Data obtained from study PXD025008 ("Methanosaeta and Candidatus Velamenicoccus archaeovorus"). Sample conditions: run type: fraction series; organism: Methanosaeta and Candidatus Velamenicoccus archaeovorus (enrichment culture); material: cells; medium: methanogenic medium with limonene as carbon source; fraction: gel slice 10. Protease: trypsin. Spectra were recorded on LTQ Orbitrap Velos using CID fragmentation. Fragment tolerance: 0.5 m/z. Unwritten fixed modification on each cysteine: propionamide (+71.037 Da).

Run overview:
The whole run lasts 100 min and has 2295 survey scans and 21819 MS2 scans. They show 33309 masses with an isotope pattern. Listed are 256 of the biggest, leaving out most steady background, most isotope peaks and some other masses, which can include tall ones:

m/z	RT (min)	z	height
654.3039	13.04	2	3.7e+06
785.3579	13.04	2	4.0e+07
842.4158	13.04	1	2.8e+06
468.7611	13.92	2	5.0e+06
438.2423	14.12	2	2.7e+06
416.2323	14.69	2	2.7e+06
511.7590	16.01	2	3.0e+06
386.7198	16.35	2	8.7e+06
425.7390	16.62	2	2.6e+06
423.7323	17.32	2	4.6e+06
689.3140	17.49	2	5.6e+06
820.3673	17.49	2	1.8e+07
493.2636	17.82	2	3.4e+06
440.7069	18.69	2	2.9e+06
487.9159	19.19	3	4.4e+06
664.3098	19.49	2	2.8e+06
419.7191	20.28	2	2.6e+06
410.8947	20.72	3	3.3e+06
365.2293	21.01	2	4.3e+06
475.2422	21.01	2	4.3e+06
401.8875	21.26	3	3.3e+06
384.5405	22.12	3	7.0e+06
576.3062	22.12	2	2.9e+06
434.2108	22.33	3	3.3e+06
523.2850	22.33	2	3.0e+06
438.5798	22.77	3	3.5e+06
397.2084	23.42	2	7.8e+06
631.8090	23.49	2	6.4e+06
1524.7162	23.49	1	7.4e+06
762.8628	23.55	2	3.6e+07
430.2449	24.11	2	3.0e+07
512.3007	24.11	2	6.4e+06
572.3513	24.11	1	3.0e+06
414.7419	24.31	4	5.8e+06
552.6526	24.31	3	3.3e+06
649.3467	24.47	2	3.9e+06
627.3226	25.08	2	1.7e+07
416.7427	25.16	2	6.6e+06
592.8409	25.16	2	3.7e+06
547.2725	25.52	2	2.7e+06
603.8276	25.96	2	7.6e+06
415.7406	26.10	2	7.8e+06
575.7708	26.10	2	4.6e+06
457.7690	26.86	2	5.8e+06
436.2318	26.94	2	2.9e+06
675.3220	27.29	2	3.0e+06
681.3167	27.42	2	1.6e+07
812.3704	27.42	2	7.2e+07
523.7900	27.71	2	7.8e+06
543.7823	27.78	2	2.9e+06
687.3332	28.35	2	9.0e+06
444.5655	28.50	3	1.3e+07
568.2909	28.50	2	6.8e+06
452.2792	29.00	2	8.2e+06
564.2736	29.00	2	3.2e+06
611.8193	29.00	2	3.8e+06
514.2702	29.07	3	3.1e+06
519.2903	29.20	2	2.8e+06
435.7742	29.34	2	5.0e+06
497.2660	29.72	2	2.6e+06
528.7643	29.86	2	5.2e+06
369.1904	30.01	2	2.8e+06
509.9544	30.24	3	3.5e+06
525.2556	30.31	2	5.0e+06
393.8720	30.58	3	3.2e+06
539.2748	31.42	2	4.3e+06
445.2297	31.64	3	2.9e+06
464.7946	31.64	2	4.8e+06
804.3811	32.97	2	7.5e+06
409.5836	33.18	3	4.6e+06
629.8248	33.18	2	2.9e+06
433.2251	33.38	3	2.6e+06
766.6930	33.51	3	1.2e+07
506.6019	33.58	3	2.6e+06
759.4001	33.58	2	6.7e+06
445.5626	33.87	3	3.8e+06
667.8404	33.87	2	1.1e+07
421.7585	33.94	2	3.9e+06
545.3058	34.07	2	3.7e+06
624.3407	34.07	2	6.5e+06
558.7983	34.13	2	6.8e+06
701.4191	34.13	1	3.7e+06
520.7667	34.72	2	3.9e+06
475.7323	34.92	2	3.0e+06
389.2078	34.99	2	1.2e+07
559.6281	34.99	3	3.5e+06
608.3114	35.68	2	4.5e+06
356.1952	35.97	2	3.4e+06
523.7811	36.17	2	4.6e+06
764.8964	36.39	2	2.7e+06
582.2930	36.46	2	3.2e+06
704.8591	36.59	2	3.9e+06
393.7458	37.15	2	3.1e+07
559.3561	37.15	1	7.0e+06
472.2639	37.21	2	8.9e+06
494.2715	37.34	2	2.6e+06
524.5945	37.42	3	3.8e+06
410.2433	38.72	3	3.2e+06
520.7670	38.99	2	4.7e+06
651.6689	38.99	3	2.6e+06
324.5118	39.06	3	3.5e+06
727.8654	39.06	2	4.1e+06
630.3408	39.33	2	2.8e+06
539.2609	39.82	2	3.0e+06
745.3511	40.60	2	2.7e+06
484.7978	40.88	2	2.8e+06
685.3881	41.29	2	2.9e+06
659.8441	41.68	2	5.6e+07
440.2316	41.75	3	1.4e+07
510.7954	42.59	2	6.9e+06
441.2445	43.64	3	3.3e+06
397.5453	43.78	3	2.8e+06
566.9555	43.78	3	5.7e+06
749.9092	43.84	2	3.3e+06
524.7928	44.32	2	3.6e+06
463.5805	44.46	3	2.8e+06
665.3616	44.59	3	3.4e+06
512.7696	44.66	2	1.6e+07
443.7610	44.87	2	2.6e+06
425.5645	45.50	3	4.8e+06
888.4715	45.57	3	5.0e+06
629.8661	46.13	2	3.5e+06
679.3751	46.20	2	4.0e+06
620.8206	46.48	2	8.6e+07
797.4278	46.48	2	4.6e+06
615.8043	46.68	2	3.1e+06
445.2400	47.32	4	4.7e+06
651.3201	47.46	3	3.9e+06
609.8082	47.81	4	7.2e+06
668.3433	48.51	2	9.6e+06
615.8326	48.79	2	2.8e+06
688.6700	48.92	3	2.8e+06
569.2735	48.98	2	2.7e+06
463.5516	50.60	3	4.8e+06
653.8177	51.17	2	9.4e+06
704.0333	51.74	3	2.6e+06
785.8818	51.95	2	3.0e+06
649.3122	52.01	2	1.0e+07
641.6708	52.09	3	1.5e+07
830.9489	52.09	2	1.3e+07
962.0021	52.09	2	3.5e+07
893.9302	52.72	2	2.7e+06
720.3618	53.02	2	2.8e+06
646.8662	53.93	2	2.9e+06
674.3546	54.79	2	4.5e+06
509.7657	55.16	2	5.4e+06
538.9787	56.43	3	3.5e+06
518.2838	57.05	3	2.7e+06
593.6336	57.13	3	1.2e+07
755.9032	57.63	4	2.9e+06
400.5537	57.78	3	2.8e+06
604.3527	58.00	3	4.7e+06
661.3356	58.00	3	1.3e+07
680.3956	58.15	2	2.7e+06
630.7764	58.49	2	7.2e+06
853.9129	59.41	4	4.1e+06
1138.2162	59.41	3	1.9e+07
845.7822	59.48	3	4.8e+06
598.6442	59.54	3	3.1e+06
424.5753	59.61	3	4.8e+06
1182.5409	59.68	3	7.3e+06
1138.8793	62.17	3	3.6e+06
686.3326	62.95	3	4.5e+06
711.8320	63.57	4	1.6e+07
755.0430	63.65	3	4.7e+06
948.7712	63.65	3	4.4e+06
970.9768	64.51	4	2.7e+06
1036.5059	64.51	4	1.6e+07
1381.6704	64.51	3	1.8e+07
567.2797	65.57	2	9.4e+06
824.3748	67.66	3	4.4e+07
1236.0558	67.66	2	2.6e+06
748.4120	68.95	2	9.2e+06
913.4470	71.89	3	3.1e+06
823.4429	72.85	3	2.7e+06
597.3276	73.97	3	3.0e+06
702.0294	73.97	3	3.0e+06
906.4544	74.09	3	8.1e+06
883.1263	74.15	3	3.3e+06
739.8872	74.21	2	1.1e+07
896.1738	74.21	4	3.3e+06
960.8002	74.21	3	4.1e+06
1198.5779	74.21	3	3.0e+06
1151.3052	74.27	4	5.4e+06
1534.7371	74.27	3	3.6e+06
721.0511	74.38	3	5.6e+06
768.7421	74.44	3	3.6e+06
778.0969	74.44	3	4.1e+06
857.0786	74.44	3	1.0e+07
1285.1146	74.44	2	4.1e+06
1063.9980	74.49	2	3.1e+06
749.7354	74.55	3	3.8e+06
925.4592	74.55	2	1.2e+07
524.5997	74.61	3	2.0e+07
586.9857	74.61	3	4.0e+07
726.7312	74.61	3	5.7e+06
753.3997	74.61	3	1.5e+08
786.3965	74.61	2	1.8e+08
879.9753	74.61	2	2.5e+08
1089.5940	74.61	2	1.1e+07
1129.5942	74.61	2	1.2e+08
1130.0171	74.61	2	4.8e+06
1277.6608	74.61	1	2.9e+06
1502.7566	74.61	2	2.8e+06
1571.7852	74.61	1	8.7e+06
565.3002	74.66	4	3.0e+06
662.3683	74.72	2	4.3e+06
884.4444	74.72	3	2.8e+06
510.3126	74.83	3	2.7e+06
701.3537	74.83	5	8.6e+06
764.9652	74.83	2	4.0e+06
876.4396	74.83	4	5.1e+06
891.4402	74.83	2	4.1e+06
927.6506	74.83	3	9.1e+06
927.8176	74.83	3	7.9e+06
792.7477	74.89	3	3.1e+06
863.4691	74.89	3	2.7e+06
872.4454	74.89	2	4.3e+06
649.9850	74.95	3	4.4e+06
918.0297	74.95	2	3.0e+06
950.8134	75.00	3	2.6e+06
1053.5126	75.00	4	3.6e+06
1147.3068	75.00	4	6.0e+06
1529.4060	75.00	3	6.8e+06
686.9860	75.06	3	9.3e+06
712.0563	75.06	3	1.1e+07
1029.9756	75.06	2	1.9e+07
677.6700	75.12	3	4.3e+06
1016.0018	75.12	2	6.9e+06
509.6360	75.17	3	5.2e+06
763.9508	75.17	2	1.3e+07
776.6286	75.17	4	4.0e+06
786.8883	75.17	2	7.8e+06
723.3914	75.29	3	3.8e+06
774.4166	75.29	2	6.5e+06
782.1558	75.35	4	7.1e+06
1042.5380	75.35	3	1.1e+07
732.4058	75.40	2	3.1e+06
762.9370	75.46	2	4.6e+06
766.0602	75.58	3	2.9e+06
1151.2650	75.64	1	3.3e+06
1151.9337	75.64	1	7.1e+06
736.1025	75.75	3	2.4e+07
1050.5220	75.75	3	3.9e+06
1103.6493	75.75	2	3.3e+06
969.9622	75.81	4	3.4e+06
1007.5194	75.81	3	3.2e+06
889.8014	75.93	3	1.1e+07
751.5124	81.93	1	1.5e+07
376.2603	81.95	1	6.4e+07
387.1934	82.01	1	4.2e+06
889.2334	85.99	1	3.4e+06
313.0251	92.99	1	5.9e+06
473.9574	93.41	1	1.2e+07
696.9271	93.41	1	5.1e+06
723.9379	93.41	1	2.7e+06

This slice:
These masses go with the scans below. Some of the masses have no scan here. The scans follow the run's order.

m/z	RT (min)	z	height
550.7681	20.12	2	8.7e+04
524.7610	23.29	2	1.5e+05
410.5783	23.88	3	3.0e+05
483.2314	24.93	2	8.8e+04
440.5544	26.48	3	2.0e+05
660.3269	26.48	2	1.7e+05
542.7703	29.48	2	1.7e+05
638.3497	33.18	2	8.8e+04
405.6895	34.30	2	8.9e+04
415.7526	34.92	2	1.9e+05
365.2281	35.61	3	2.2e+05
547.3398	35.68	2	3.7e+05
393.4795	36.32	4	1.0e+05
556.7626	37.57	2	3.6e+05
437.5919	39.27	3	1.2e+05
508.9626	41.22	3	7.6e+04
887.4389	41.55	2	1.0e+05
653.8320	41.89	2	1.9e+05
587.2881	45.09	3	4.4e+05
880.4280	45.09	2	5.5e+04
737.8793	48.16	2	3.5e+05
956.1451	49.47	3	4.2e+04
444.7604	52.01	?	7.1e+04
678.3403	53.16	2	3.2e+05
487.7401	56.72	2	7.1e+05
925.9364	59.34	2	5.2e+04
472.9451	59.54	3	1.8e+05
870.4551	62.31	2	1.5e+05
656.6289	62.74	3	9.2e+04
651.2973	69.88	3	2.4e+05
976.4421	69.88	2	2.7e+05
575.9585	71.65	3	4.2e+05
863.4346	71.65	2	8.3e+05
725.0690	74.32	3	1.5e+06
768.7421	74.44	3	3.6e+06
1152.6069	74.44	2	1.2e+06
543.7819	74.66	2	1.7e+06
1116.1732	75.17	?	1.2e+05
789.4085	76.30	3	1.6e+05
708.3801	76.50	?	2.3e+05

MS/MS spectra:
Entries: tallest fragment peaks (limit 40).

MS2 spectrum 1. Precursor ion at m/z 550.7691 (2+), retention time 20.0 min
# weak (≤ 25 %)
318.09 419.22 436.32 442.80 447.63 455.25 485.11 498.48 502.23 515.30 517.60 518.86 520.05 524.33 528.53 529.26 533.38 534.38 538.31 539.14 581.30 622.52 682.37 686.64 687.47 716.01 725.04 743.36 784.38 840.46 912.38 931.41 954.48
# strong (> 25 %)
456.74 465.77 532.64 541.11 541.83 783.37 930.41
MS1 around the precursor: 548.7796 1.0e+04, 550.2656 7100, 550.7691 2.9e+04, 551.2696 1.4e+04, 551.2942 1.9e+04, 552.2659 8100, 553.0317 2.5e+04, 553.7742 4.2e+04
Possible sequences:
  AVM(+15.99)TTDTFAK, probability 99%
Fragment assignments: 581.30 (y5); 682.37 (y6); 783.37 (y7); 930.41 (y8); 465.77 (y8^2); 515.30 (y9^2); 318.09 (b3); 419.22 (b4); 954.48 (b9); 912.38 (y8-18); 456.74 (y8-18^2); 502.23 (b5-18); 541.83 (prec-18^2); 784.38 (y7 M+1); 931.41 (y8 M+1)

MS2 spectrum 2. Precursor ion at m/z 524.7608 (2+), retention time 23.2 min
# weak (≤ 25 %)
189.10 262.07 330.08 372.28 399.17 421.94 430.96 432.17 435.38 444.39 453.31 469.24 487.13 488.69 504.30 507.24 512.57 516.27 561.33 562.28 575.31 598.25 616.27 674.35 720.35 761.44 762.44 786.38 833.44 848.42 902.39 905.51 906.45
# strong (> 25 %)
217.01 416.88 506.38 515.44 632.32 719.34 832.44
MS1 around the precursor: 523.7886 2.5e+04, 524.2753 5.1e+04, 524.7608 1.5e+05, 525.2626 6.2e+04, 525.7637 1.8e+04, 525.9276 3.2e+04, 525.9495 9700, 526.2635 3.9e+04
Possible sequences:
  SEISGADIEK, probability 99%
Fragment assignments: 504.30 (y4); 575.31 (y5); 632.32 (y6); 719.34 (y7); 832.44 (y8); 416.88 (y8^2); 217.01 (b2); 330.08 (b3); 902.39 (b9); 487.13 (y4-17); 399.17 (b4-18); 189.10 (a2); 515.44 (prec-18^2); 720.35 (y7 M+1); 833.44 (y8 M+1)

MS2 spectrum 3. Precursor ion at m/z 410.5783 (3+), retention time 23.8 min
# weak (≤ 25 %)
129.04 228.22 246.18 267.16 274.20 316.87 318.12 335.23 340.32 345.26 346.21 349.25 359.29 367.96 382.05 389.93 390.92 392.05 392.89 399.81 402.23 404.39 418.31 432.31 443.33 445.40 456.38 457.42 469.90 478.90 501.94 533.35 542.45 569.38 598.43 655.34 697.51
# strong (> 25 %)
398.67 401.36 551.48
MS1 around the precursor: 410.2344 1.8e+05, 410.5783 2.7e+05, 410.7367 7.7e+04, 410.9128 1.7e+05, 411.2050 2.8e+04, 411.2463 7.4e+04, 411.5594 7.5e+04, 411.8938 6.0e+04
Possible sequences:
  KPGITTVTSAVR, probability 99%
Fragment assignments: 274.20 (y2); 345.26 (y3); 432.31 (y4); 533.35 (y5); 267.16 (y5^2); 316.87 (y6^2); 551.48 (y11^2); 598.43 (b6); 697.51 (b7); 349.25 (b7^2); 443.33 (b9^2); 478.90 (b10^2)

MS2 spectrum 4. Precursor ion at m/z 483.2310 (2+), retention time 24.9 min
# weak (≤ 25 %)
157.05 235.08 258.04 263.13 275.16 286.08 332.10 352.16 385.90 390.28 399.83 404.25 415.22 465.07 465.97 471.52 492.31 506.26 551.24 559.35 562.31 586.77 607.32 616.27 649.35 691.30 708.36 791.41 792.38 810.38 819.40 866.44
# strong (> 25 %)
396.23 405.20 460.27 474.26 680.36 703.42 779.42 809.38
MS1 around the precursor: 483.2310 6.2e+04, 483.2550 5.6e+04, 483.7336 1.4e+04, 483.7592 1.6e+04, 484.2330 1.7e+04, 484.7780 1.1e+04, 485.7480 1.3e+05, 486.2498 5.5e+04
Possible sequences:
  GVEEFEQK, probability 99%
Fragment assignments: 275.16 (y2); 404.25 (y3); 551.24 (y4); 680.36 (y5); 809.38 (y6); 405.20 (y6^2); 157.05 (b2); 286.08 (b3); 415.22 (b4); 562.31 (b5); 691.30 (b6); 819.40 (b7); 396.23 (y6-18^2); 258.04 (a3 or y2-17); 791.41 (y6-18 or a7); 474.26 (prec-18^2); 810.38 (y6 M+1)

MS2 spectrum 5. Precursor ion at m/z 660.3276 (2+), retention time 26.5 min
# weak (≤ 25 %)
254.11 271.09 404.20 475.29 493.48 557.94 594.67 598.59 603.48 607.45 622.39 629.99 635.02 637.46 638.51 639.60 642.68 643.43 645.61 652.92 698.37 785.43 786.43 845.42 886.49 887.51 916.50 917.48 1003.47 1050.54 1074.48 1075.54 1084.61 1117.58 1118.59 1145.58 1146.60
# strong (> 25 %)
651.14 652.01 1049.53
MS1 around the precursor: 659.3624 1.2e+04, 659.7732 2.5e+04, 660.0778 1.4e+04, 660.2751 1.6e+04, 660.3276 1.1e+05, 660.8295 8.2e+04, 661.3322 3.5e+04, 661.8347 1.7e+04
Possible sequences:
  NRYTYFASAAR, probability 99%
Fragment assignments: 404.20 (y4); 475.29 (y5); 622.39 (y6); 785.43 (y7); 886.49 (y8); 1049.53 (y9); 603.48 (y10^2); 271.09 (b2); 698.37 (b5); 845.42 (b6); 916.50 (b7); 1003.47 (b8); 1074.48 (b9); 1145.58 (b10); 254.11 (b2-17); 1117.58 (a10); 651.14 (prec-18^2); 786.43 (y7 M+1); 887.51 (y8 M+1); 917.48 (b7 M+1); 1050.54 (y9 M+1); 1075.54 (b9 M+1); 1146.60 (b10 M+1)

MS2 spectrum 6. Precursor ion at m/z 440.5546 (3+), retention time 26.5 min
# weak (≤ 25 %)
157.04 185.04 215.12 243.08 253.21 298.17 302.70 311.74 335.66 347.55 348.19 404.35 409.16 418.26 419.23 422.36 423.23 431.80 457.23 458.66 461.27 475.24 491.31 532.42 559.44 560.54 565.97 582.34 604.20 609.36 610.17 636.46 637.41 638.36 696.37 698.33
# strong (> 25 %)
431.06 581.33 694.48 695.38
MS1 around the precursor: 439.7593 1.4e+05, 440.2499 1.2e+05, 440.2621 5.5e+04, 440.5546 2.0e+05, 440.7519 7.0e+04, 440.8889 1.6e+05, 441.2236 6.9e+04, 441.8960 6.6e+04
Same neutral mass as scan 5, at another charge and at about the same time. Recurring here: that scan's b5, y4 and y5.
Possible sequences:
  NRYTYFASAAR, probability 90%
Fragment assignments: 404.35 (y4); 475.24 (y5); 311.74 (y6^2); 698.33 (b5); 423.23 (b6^2); 458.66 (b7^2); 157.04 (y1-18); 253.21 (b2-18); 243.08 (a2)

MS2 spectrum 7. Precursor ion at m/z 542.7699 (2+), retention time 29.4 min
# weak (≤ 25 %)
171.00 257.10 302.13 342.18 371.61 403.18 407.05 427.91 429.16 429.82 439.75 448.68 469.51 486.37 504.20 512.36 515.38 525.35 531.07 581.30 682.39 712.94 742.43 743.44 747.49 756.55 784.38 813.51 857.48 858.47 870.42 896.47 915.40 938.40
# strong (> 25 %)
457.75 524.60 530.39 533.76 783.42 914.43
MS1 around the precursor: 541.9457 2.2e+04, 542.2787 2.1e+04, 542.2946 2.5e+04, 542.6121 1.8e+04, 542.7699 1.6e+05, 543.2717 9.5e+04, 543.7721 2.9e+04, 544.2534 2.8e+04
Compared with scan 1, the neutral mass is about 16.00 Da lighter. The peaks in common include that scan's y5, y6 and y7. Shifted by that mass, divided by the ion's charge: scan 1's b3 to 302.13, b4 to 403.18, b9 to 938.40, y8 to 914.43, y8^2 to 457.75.
Possible sequences:
  AVMTTDTFAK, probability 99%
Fragment assignments: 581.30 (y5); 682.39 (y6); 783.42 (y7); 914.43 (y8); 457.75 (y8^2); 171.00 (b2); 302.13 (b3); 403.18 (b4); 504.20 (b5); 938.40 (b9); 896.47 (y8-18); 448.68 (y8-18^2); 486.37 (b5-18); 533.76 (prec-18^2); 784.38 (y7 M+1); 915.40 (y8 M+1)

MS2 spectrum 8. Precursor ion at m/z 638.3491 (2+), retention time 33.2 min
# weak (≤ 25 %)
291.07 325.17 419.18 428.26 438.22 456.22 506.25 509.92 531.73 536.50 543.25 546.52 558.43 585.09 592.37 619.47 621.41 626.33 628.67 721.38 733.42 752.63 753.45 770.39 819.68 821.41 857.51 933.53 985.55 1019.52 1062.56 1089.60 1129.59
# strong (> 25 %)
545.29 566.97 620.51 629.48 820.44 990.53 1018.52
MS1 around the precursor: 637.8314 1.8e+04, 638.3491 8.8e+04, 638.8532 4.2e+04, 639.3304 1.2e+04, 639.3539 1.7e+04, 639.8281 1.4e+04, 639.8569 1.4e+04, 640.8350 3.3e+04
Possible sequences:
  SVVGLSNISQGSK, probability 99%
Fragment assignments: 291.07 (y3); 419.18 (y4); 506.25 (y5); 619.47 (y6); 733.42 (y7); 820.44 (y8); 933.53 (y9); 990.53 (y10); 1089.60 (y11); 545.29 (y11^2); 456.22 (b5); 543.25 (b6); 770.39 (b8); 857.51 (b9); 985.55 (b10); 1129.59 (b12); 536.50 (y11-18^2); 325.17 (b4-18); 438.22 (b5-18); 752.63 (b8-18); 428.26 (a5); 629.48 (prec-18^2); 821.41 (y8 M+1)

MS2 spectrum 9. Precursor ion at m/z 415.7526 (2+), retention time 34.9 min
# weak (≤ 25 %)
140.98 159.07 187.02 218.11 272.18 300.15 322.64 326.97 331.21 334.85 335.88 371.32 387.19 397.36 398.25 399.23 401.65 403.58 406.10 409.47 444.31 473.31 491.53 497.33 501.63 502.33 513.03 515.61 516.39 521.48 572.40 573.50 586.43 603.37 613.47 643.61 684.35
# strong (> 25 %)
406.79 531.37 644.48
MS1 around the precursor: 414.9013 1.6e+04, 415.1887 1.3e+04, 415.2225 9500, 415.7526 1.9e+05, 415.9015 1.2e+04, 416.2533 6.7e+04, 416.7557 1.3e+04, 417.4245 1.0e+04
Possible sequences:
  GEISLLAK, probability 99%
Fragment assignments: 218.11 (y2); 331.21 (y3); 444.31 (y4); 531.37 (y5); 644.48 (y6); 322.64 (y6^2); 187.02 (b2); 300.15 (b3); 387.19 (b4); 613.47 (b6); 684.35 (b7); 159.07 (a2); 272.18 (a3); 406.79 (prec-18^2)

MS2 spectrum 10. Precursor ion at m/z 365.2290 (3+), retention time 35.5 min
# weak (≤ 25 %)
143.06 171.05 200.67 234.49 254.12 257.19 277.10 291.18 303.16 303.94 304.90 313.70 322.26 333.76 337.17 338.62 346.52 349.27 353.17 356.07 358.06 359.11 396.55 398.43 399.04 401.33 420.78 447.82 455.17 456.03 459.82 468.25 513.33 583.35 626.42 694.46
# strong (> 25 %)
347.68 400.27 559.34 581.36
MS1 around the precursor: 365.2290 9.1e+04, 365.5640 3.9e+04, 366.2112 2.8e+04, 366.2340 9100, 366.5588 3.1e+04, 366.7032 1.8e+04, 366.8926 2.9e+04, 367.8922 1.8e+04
Possible sequences:
  RPVDILPGVK, probability 99%
Fragment assignments: 303.16 (y3); 400.27 (y4); 200.67 (y4^2); 513.33 (y5); 257.19 (y5^2); 626.42 (y6); 313.70 (y6^2); 420.78 (y8^2); 254.12 (b2); 353.17 (b3); 468.25 (b4); 581.36 (b5); 291.18 (b5^2); 694.46 (b6); 347.68 (b6^2); 401.33 (y4 M+1)

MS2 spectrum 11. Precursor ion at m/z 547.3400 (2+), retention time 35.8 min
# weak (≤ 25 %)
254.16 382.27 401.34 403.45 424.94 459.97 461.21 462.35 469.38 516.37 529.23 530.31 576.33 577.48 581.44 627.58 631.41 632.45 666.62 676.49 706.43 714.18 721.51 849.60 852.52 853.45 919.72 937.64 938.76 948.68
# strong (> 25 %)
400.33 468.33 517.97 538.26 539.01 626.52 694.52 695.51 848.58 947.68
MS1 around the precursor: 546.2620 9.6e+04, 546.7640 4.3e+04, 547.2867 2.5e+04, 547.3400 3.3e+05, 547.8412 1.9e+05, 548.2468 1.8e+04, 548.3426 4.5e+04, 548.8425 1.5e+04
Same neutral mass as scan 10, at another charge and at about the same time. Recurring here: that scan's b2, b4, b5, b6, y4 and y6.
Possible sequences:
  RPVDILPGVK, probability 99%
Fragment assignments: 400.33 (y4); 626.52 (y6); 937.64 (y9); 254.16 (b2); 468.33 (b4); 581.44 (b5); 694.52 (b6); 848.58 (b8); 424.94 (b8^2); 947.68 (b9); 382.27 (y4-18); 676.49 (b6-18); 919.72 (y9-18 or a9); 538.26 (prec-18^2); 401.34 (y4 M+1); 627.58 (y6 M+1); 695.51 (b6 M+1); 849.60 (b8 M+1); 938.76 (y9 M+1); 948.68 (b9 M+1)

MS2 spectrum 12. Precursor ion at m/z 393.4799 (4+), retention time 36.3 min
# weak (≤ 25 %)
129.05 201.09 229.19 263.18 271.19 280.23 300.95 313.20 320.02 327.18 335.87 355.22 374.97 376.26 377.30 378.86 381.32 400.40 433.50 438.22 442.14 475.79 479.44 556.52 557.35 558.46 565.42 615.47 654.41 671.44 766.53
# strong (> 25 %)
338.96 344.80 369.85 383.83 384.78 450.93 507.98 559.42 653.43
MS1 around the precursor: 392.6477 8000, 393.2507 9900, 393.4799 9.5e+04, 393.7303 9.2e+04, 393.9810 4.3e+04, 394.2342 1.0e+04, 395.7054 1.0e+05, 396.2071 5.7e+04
Possible sequences:
  KLLSDGGLVEHFKK, probability 99%
Fragment assignments: 559.42 (y4); 280.23 (y4^2); 344.80 (y5^2); 450.93 (y7^2); 479.44 (y8^2); 320.02 (y8^3); 507.98 (y9^2); 338.96 (y9^3); 565.42 (y10^2); 355.22 (b3); 557.35 (b5); 671.44 (b7); 129.05 (y1-18); 556.52 (y10-18^2); 400.40 (y11-18^3); 433.50 (b9-18^2); 327.18 (b7-18^2 or a3); 383.83 (b8-18^2 or b11^3); 475.79 (b13^3 or y13-18^3)

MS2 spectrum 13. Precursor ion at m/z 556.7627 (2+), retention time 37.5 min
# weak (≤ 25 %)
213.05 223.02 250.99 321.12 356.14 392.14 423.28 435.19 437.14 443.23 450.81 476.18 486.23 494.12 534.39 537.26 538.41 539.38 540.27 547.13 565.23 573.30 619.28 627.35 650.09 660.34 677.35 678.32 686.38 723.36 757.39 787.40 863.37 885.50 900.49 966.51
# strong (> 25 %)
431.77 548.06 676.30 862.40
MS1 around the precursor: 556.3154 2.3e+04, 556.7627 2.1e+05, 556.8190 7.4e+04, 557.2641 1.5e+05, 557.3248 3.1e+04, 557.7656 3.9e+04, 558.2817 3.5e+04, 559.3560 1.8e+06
Possible sequences:
  SYWGAINCK, probability 99%
Fragment assignments: 321.12 (y2); 435.19 (y3); 619.28 (y5); 676.30 (y6); 862.40 (y7); 431.77 (y7^2); 250.99 (b2); 437.14 (b3); 494.12 (b4); 565.23 (b5); 678.32 (b6); 966.51 (b8); 476.18 (b4-18); 547.13 (b5-18); 660.34 (b6-18); 223.02 (a2); 537.26 (a5); 548.06 (prec-18^2); 677.35 (y6 M+1); 863.37 (y7 M+1)

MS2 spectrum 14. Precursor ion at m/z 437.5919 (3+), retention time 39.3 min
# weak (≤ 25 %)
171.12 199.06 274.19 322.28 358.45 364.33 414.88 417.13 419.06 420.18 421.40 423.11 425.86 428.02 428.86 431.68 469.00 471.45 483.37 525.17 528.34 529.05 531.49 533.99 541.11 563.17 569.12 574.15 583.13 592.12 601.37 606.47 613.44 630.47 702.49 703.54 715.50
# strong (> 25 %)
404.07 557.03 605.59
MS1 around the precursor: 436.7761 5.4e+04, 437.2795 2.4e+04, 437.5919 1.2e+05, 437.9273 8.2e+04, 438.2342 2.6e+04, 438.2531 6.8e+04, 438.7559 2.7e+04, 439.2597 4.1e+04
Possible sequences:
  TPGNILAIRPMK, probability 99%
Fragment assignments: 715.50 (y6); 414.88 (y7^2); 471.45 (y8^2); 528.34 (y9^2); 557.03 (y10^2); 605.59 (y11^2); 404.07 (y11^3); 199.06 (b2); 483.37 (b5); 583.13 (b11^2); 171.12 (a2)

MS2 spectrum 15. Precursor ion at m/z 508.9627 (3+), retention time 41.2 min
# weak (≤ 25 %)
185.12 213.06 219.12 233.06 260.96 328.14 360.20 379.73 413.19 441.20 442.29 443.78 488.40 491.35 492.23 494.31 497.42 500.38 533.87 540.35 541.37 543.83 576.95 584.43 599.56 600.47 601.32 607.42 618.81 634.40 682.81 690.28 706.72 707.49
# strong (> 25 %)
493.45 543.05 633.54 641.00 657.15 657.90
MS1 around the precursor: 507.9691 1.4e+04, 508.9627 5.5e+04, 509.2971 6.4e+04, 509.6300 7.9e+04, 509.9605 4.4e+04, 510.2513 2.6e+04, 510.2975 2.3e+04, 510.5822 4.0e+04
Possible sequences:
  LVDLVVKPNSGLDR, probability 95%
Fragment assignments: 379.73 (y7^2); 443.78 (y8^2); 493.45 (y9^2); 543.05 (y10^2); 599.56 (y11^2); 657.15 (y12^2); 213.06 (b2); 328.14 (b3); 441.20 (b4); 540.35 (b5); 185.12 (a2)

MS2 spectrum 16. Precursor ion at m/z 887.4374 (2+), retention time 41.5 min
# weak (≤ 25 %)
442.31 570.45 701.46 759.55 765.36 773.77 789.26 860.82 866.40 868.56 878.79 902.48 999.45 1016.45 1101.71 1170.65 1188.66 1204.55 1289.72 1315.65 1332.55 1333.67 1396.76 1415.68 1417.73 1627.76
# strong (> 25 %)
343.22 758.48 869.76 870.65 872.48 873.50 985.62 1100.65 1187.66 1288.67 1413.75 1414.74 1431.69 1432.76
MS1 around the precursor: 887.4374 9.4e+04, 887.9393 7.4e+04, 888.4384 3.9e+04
Possible sequences:
  INEETSDLNGMQVPVK, probability 99%
Fragment assignments: 343.22 (y3); 442.31 (y4); 570.45 (y5); 701.46 (y6); 758.48 (y7); 872.48 (y8); 985.62 (y9); 1100.65 (y10); 1187.66 (y11); 1288.67 (y12); 1417.73 (y13); 773.77 (y14^2); 789.26 (b7); 902.48 (b8); 1016.45 (b9); 1204.55 (b11); 1332.55 (b12); 1431.69 (b13); 1627.76 (b15); 1170.65 (y11-17); 999.45 (b9-17); 1315.65 (b12-17); 1413.75 (b13-18); 878.79 (prec-18^2); 759.55 (y7 M+1); 873.50 (y8 M+1); 1101.71 (y10 M+1); 1188.66 (y11 M+1); 1289.72 (y12 M+1); 1333.67 (b12 M+1); 1432.76 (b13 M+1)

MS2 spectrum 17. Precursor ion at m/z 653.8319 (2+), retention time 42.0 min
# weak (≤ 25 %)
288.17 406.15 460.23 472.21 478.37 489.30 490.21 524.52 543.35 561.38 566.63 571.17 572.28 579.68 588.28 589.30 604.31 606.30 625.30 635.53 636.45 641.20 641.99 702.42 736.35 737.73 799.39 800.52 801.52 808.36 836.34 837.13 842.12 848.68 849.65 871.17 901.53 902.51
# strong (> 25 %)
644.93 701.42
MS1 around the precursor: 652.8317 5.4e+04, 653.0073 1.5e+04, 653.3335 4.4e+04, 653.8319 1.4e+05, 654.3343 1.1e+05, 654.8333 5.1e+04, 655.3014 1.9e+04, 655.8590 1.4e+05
Possible sequences:
  QGGYTVPAMNLR, probability 99%
Fragment assignments: 604.31 (y5); 701.42 (y6); 800.52 (y7); 901.53 (y8); 561.38 (y10^2); 406.15 (b4); 606.30 (b6); 490.21 (b5-17); 588.28 (b6-18); 644.93 (prec-18^2); 702.42 (y6 M+1); 801.52 (y7 M+1); 902.51 (y8 M+1)

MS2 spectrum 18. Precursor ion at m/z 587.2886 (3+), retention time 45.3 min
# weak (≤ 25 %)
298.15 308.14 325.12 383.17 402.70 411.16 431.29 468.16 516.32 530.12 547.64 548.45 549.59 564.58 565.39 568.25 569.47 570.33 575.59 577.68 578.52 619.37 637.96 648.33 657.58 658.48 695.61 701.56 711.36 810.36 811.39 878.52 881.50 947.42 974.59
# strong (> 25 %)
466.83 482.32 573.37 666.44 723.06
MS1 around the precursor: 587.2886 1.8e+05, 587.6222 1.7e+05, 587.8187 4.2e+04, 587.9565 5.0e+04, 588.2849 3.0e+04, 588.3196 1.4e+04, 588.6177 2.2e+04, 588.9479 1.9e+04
Possible sequences:
  EWIGENVAGRPNFDR, probability 99%
Fragment assignments: 648.33 (y5); 325.12 (y5^2); 431.29 (y7^2); 466.83 (y8^2); 516.32 (y9^2); 573.37 (y10^2); 637.96 (y11^2); 666.44 (y12^2); 723.06 (y13^2); 482.32 (y13^3); 298.15 (b2-18); 411.16 (b3-18); 468.16 (b4-18); 711.36 (b6-18); 810.36 (b7-18)

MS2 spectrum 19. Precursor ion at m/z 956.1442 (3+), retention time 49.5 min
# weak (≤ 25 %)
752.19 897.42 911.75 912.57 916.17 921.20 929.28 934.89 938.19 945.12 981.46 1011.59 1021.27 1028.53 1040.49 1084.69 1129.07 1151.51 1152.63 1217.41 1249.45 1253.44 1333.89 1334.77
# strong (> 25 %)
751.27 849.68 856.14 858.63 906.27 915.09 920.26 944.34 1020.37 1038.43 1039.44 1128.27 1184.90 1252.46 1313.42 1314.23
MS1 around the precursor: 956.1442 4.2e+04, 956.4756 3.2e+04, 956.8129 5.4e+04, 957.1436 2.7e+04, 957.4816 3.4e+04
Possible sequences:
  LQEQLSESIKPTM(+15.99)ITIGTEQSTEMR, probability 99%
Fragment assignments: 751.27 (y6); 981.46 (y8); 1038.43 (y9); 1151.51 (y10); 1252.46 (y11); 856.14 (y15^2); 920.26 (y16^2); 1020.37 (y18^2); 1084.69 (y19^2); 1128.27 (y20^2); 1184.90 (y21^2); 1313.42 (y23^2); 1028.53 (b9); 858.63 (b15^2); 915.09 (b16^2); 897.42 (b8-18); 1039.44 (y9 M+1); 1253.44 (y11 M+1)

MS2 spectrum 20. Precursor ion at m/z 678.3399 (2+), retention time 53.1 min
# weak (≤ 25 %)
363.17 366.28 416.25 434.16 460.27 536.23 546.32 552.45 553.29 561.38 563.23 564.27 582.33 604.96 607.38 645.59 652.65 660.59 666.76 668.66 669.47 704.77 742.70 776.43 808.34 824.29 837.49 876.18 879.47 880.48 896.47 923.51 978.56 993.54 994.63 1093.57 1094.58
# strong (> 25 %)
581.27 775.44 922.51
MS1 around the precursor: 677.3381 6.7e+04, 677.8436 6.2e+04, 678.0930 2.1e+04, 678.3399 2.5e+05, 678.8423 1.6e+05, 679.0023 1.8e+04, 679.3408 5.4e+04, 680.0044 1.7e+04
Possible sequences:
  FSQAFPAFGVER, probability 99%
Fragment assignments: 460.27 (y4); 607.38 (y5); 775.44 (y7); 922.51 (y8); 993.54 (y9); 561.38 (y10^2); 604.96 (y11^2); 363.17 (b3); 434.16 (b4); 581.27 (b5); 896.47 (b8); 416.25 (b4-18); 563.23 (b5-18); 879.47 (b8-17); 582.33 (b5 M+1); 776.43 (y7 M+1); 880.48 (b8-17 M+1); 923.51 (y8 M+1); 994.63 (y9 M+1)

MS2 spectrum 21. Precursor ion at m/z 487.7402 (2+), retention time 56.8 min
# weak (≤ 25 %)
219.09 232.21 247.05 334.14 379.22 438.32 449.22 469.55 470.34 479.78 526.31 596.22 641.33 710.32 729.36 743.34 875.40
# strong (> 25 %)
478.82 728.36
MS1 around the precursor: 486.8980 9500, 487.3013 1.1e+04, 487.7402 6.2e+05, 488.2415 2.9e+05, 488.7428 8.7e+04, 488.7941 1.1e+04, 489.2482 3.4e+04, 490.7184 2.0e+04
Possible sequences:
  VFDQFYR, probability 55%
Fragment assignments: 728.36 (y5); 875.40 (y6); 438.32 (y6^2); 247.05 (b2); 596.22 (y4-17); 710.32 (y5-18); 219.09 (a2); 334.14 (a3); 478.82 (prec-18^2); 729.36 (y5 M+1)

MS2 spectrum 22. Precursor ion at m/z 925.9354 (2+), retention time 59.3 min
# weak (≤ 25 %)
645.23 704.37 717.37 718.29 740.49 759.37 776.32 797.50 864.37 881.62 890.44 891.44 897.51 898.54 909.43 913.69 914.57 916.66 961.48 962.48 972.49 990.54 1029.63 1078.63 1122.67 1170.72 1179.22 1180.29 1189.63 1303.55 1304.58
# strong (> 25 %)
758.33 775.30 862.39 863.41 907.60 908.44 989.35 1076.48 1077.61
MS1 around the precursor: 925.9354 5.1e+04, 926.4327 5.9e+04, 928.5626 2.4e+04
Possible sequences:
  GVDFENIDVSADEEALK, probability 99%
Fragment assignments: 704.37 (y6); 862.39 (y8); 961.48 (y9); 1076.48 (y10); 1189.63 (y11); 1303.55 (y12); 897.51 (y16^2); 890.44 (b8); 989.35 (b9); 645.23 (b6-17); 758.33 (b7-17); 972.49 (b9-17); 775.30 (b7 or y7); 759.37 (b7-17 M+1); 863.41 (y8 M+1); 891.44 (b8 M+1); 962.48 (y9 M+1); 990.54 (b9 M+1); 1077.61 (y10 M+1); 1304.58 (y12 M+1)

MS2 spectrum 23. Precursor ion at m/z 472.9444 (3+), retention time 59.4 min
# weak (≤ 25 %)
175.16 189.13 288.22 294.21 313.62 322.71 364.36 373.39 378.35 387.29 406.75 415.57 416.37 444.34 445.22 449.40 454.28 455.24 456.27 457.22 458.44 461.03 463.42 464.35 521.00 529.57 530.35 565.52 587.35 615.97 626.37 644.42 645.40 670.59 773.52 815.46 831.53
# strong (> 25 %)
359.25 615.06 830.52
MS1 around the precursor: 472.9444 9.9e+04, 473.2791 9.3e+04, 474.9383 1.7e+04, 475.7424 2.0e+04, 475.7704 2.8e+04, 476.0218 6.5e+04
Possible sequences:
  STVKLPFGIDALR, probability 99%
Fragment assignments: 175.16 (y1); 359.25 (y3); 587.35 (y5); 294.21 (y5^2); 644.42 (y6); 322.71 (y6^2); 615.06 (y11^2); 189.13 (b2); 773.52 (b7); 830.52 (b8); 457.22 (y4-17); 378.35 (b7-18^2); 406.75 (b8-18^2); 463.42 (b9-18^2); 565.52 (y10^2 or b11^2); 645.40 (y6 M+1); 831.53 (b8 M+1)

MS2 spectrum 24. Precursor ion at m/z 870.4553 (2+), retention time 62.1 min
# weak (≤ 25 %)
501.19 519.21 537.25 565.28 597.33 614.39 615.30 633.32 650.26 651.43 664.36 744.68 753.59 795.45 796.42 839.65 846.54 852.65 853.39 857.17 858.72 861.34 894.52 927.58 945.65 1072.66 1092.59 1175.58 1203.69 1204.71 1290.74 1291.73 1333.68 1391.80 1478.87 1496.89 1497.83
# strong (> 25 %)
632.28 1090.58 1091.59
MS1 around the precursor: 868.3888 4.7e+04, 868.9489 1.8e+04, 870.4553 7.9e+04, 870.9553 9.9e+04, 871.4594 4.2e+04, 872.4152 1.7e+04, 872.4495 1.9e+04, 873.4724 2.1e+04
Possible sequences:
  SFNTSLPVVMVTGYPK, probability 99%
Fragment assignments: 565.28 (y5); 664.36 (y6); 795.45 (y7); 894.52 (y8); 1090.58 (y10); 1203.69 (y11); 1290.74 (y12); 1391.80 (y13); 753.59 (y14^2); 537.25 (b5); 650.26 (b6); 846.54 (b8); 945.65 (b9); 1175.58 (b11); 1333.68 (b13); 1496.89 (b14); 1072.66 (y10-18); 519.21 (b5-18); 632.28 (b6-18); 927.58 (b9-18); 1478.87 (b14-18); 651.43 (b6 M+1); 796.42 (y7 M+1); 1091.59 (y10 M+1); 1204.71 (y11 M+1); 1291.73 (y12 M+1); 1497.83 (b14 M+1)

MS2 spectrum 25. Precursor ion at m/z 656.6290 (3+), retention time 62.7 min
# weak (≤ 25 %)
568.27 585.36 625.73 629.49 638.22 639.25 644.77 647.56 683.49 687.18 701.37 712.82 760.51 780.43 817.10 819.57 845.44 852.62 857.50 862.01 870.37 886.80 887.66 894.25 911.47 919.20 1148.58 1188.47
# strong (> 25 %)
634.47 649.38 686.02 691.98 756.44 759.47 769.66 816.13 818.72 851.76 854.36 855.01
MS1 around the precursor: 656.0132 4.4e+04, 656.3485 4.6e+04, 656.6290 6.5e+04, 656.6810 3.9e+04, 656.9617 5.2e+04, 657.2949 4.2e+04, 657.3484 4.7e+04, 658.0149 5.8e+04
Possible sequences:
  EVDLEDPFENMGAQM(+15.99)VK, probability 90%
  EVDLEDPFENM(+15.99)GAQMVK, probability 5%
Localization is not certain.
Fragment assignments for the leading candidate: 649.38 (y6); 780.43 (y7); 894.25 (y8); 634.47 (y11^2); 691.98 (y12^2); 756.44 (y13^2); 870.37 (y15^2); 701.37 (b6); 1188.47 (b10); 568.27 (b5-18)

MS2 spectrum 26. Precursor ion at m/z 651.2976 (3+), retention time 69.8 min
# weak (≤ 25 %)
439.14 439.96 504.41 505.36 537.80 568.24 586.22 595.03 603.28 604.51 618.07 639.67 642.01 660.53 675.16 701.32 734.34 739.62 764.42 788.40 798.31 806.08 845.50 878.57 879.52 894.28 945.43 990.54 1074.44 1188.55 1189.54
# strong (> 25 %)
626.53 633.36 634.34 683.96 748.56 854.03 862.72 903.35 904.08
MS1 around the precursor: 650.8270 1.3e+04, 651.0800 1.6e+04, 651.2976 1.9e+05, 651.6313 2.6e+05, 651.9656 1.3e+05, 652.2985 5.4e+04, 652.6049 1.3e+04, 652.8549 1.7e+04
Compared with scan 25, this peptide measures about 15.99 Da lighter. Shared peaks include that scan's b6 and b10. Moved by the same mass, divided by the ion's charge: scan 25's y6 to 633.36, y7 to 764.42, y8 to 878.57, y11^2 to 626.53, y12^2 to 683.96.
Possible sequences:
  EVDLEDPFENMGAQMVK, probability 99%
Fragment assignments: 505.36 (y4); 633.36 (y6); 764.42 (y7); 878.57 (y8); 504.41 (y9^2); 626.53 (y11^2); 683.96 (y12^2); 748.56 (y13^2); 862.72 (y15^2); 586.22 (b5); 701.32 (b6); 798.31 (b7); 945.43 (b8); 1074.44 (b9); 537.80 (b9^2); 1188.55 (b10); 595.03 (b10^2); 660.53 (b11^2); 788.40 (b14^2); 854.03 (b15^2); 903.35 (b16^2); 568.24 (b5-18); 634.34 (y6 M+1); 879.52 (y8 M+1); 1189.54 (b10 M+1)

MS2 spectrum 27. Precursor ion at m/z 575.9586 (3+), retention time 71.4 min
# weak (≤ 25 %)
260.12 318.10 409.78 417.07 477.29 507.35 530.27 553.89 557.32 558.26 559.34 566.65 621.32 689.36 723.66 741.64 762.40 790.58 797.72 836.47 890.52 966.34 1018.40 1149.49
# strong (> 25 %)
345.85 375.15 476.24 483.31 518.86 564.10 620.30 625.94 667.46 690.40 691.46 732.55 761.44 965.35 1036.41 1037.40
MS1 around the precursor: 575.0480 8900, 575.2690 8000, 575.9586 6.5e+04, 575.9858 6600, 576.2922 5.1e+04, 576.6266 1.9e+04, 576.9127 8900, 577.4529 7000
Possible sequences:
  IMDFLSEEAITTDLK, probability 99%
Fragment assignments: 260.12 (y2); 375.15 (y3); 476.24 (y4); 690.40 (y6); 345.85 (y6^2); 761.44 (y7); 890.52 (y8); 553.89 (y10^2); 741.64 (y13^2); 620.30 (b5); 836.47 (b7); 965.35 (b8); 483.31 (b8^2); 1036.41 (b9); 518.86 (b9^2); 1149.49 (b10); 625.94 (b11^2); 790.58 (b14^2); 689.36 (b6-18); 409.78 (b7-18^2); 1018.40 (b9-18); 667.46 (b12-18^2); 477.29 (y4 M+1); 621.32 (b5 M+1); 691.46 (y6 M+1); 762.40 (y7 M+1); 966.34 (b8 M+1); 1037.40 (b9 M+1)

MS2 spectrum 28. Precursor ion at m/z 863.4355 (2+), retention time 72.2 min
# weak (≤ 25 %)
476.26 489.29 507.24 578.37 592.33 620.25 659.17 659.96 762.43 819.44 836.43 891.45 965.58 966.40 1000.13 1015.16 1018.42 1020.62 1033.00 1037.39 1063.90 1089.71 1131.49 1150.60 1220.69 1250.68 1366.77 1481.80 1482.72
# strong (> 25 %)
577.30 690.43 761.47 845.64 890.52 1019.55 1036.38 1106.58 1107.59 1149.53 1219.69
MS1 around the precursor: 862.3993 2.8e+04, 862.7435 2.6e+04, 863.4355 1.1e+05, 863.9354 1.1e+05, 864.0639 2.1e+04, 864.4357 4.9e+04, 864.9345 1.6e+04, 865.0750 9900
Same neutral mass as scan 27, in a different charge state. The peaks in common include that scan's b7, b8, b9, b10, y4, y6, y7 and y8.
Possible sequences:
  IMDFLSEEAITTDLK, probability 99%
Fragment assignments: 476.26 (y4); 577.30 (y5); 690.43 (y6); 761.47 (y7); 890.52 (y8); 1019.55 (y9); 1106.58 (y10); 1219.69 (y11); 1366.77 (y12); 1481.80 (y13); 507.24 (b4); 620.25 (b5); 836.43 (b7); 965.58 (b8); 1036.38 (b9); 1149.53 (b10); 1250.68 (b11); 489.29 (b4-18); 819.44 (b7-17); 1018.42 (b9-18); 1131.49 (b10-18); 592.33 (a5); 578.37 (y5 M+1); 762.43 (y7 M+1); 891.45 (y8 M+1); 966.40 (b8 M+1); 1020.62 (y9 M+1); 1037.39 (b9 M+1); 1107.59 (y10 M+1); 1150.60 (b10 M+1); 1220.69 (y11 M+1); 1482.72 (y13 M+1)

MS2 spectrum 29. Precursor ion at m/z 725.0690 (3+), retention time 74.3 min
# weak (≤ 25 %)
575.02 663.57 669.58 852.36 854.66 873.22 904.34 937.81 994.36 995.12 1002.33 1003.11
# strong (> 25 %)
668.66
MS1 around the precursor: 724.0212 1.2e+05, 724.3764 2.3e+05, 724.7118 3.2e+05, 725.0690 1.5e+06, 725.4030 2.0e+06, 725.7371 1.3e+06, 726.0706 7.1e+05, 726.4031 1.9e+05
Possible sequences:
  GIPVVFLSVLAQKEDIEMGK, probability 60%
Fragment assignments: 904.34 (y16^2); 1002.33 (y18^2); 668.66 (y18^3)

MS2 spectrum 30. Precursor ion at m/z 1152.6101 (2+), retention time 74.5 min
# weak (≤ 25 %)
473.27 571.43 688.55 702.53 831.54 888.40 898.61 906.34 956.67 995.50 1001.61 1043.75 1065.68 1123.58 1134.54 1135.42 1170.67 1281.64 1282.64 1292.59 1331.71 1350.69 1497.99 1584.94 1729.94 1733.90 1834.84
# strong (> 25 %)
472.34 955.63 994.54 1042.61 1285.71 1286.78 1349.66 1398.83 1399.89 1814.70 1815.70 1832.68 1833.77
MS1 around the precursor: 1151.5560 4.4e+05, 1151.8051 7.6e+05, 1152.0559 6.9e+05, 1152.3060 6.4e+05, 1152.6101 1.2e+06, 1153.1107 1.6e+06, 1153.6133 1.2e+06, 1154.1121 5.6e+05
Possible sequences:
  GWLYEASVIDQSGPILTEVVK, probability 99%
Fragment assignments: 688.55 (y6); 898.61 (y8); 955.63 (y9); 1042.61 (y10); 1170.67 (y11); 1285.71 (y12); 1398.83 (y13); 1497.99 (y14); 1584.94 (y15); 906.34 (b8); 1134.54 (b10); 1349.66 (b12); 1729.94 (b16); 888.40 (b8-18); 1001.61 (b9-18); 1331.71 (b12-18); 956.67 (y9 M+1); 1043.75 (y10 M+1); 1286.78 (y12 M+1); 1350.69 (b12 M+1); 1399.89 (y13 M+1)

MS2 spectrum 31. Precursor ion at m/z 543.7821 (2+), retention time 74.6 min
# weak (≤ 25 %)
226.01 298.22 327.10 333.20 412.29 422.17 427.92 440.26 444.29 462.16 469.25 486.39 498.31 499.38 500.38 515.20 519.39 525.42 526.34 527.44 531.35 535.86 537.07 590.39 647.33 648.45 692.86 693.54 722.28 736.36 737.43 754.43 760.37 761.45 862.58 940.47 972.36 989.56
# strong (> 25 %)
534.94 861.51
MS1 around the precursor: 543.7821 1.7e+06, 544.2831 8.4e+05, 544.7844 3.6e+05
Possible sequences:
  PQTIGQEWK, probability 99%
Fragment assignments: 333.20 (y2); 462.16 (y3); 590.39 (y4); 647.33 (y5); 760.37 (y6); 861.51 (y7); 989.56 (y8); 226.01 (b2); 327.10 (b3); 440.26 (b4); 754.43 (b7); 940.47 (b8); 444.29 (y3-18); 736.36 (b7-18); 412.29 (a4); 469.25 (a5); 534.94 (prec-18^2); 648.45 (y5 M+1); 761.45 (y6 M+1); 862.58 (y7 M+1)

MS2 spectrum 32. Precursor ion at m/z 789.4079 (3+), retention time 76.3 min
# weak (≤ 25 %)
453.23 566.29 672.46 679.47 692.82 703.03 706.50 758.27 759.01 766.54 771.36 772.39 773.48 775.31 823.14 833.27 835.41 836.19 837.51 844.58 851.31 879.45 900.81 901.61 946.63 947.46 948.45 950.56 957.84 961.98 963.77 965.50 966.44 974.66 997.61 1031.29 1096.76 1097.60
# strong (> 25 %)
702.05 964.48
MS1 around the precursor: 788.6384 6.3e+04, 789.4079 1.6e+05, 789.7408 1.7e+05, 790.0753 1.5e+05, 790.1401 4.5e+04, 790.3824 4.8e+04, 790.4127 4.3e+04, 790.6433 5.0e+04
Possible sequences:
  IEMEYNALPPSIESLLIFMR, probability 90%
Fragment assignments: 453.23 (y3); 566.29 (y4); 679.47 (y5); 879.45 (y7); 702.05 (y12^2); 851.31 (b7); 964.48 (b8); 844.58 (b15^2); 957.84 (b17^2); 947.46 (b8-17); 835.41 (b15-18^2); 965.50 (b8 M+1)

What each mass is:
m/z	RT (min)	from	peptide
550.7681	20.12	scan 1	AVM(+15.99)TTDTFAK
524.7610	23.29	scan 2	SEISGADIEK
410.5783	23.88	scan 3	KPGITTVTSAVR
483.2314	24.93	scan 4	GVEEFEQK
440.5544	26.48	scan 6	NRYTYFASAAR
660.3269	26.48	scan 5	NRYTYFASAAR
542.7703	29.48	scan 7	AVMTTDTFAK
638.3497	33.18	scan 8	SVVGLSNISQGSK
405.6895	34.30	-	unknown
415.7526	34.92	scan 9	GEISLLAK
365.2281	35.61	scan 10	RPVDILPGVK
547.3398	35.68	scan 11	RPVDILPGVK
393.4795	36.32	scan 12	KLLSDGGLVEHFKK
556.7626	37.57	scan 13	SYWGAINCK
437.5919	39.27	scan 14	TPGNILAIRPMK
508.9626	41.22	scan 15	LVDLVVKPNSGLDR
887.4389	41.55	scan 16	INEETSDLNGMQVPVK
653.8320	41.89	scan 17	QGGYTVPAMNLR
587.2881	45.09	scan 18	EWIGENVAGRPNFDR
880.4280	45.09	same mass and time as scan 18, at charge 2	EWIGENVAGRPNFDR
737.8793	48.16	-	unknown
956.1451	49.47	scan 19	LQEQLSESIKPTM(+15.99)ITIGTEQSTEMR
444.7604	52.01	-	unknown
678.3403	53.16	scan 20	FSQAFPAFGVER
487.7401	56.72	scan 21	VFDQFYR (uncertain)
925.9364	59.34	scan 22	GVDFENIDVSADEEALK
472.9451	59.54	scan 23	STVKLPFGIDALR
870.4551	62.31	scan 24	SFNTSLPVVMVTGYPK
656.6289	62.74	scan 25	EVDLEDPFENMGAQM(+15.99)VK (site uncertain)
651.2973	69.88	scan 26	EVDLEDPFENMGAQMVK
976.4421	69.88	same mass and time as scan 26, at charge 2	EVDLEDPFENMGAQMVK
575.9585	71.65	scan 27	IMDFLSEEAITTDLK
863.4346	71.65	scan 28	IMDFLSEEAITTDLK
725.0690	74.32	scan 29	GIPVVFLSVLAQKEDIEMGK (uncertain)
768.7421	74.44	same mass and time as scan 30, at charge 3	GWLYEASVIDQSGPILTEVVK
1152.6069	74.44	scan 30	GWLYEASVIDQSGPILTEVVK
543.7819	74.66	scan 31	PQTIGQEWK
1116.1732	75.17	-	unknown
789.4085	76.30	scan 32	IEMEYNALPPSIESLLIFMR
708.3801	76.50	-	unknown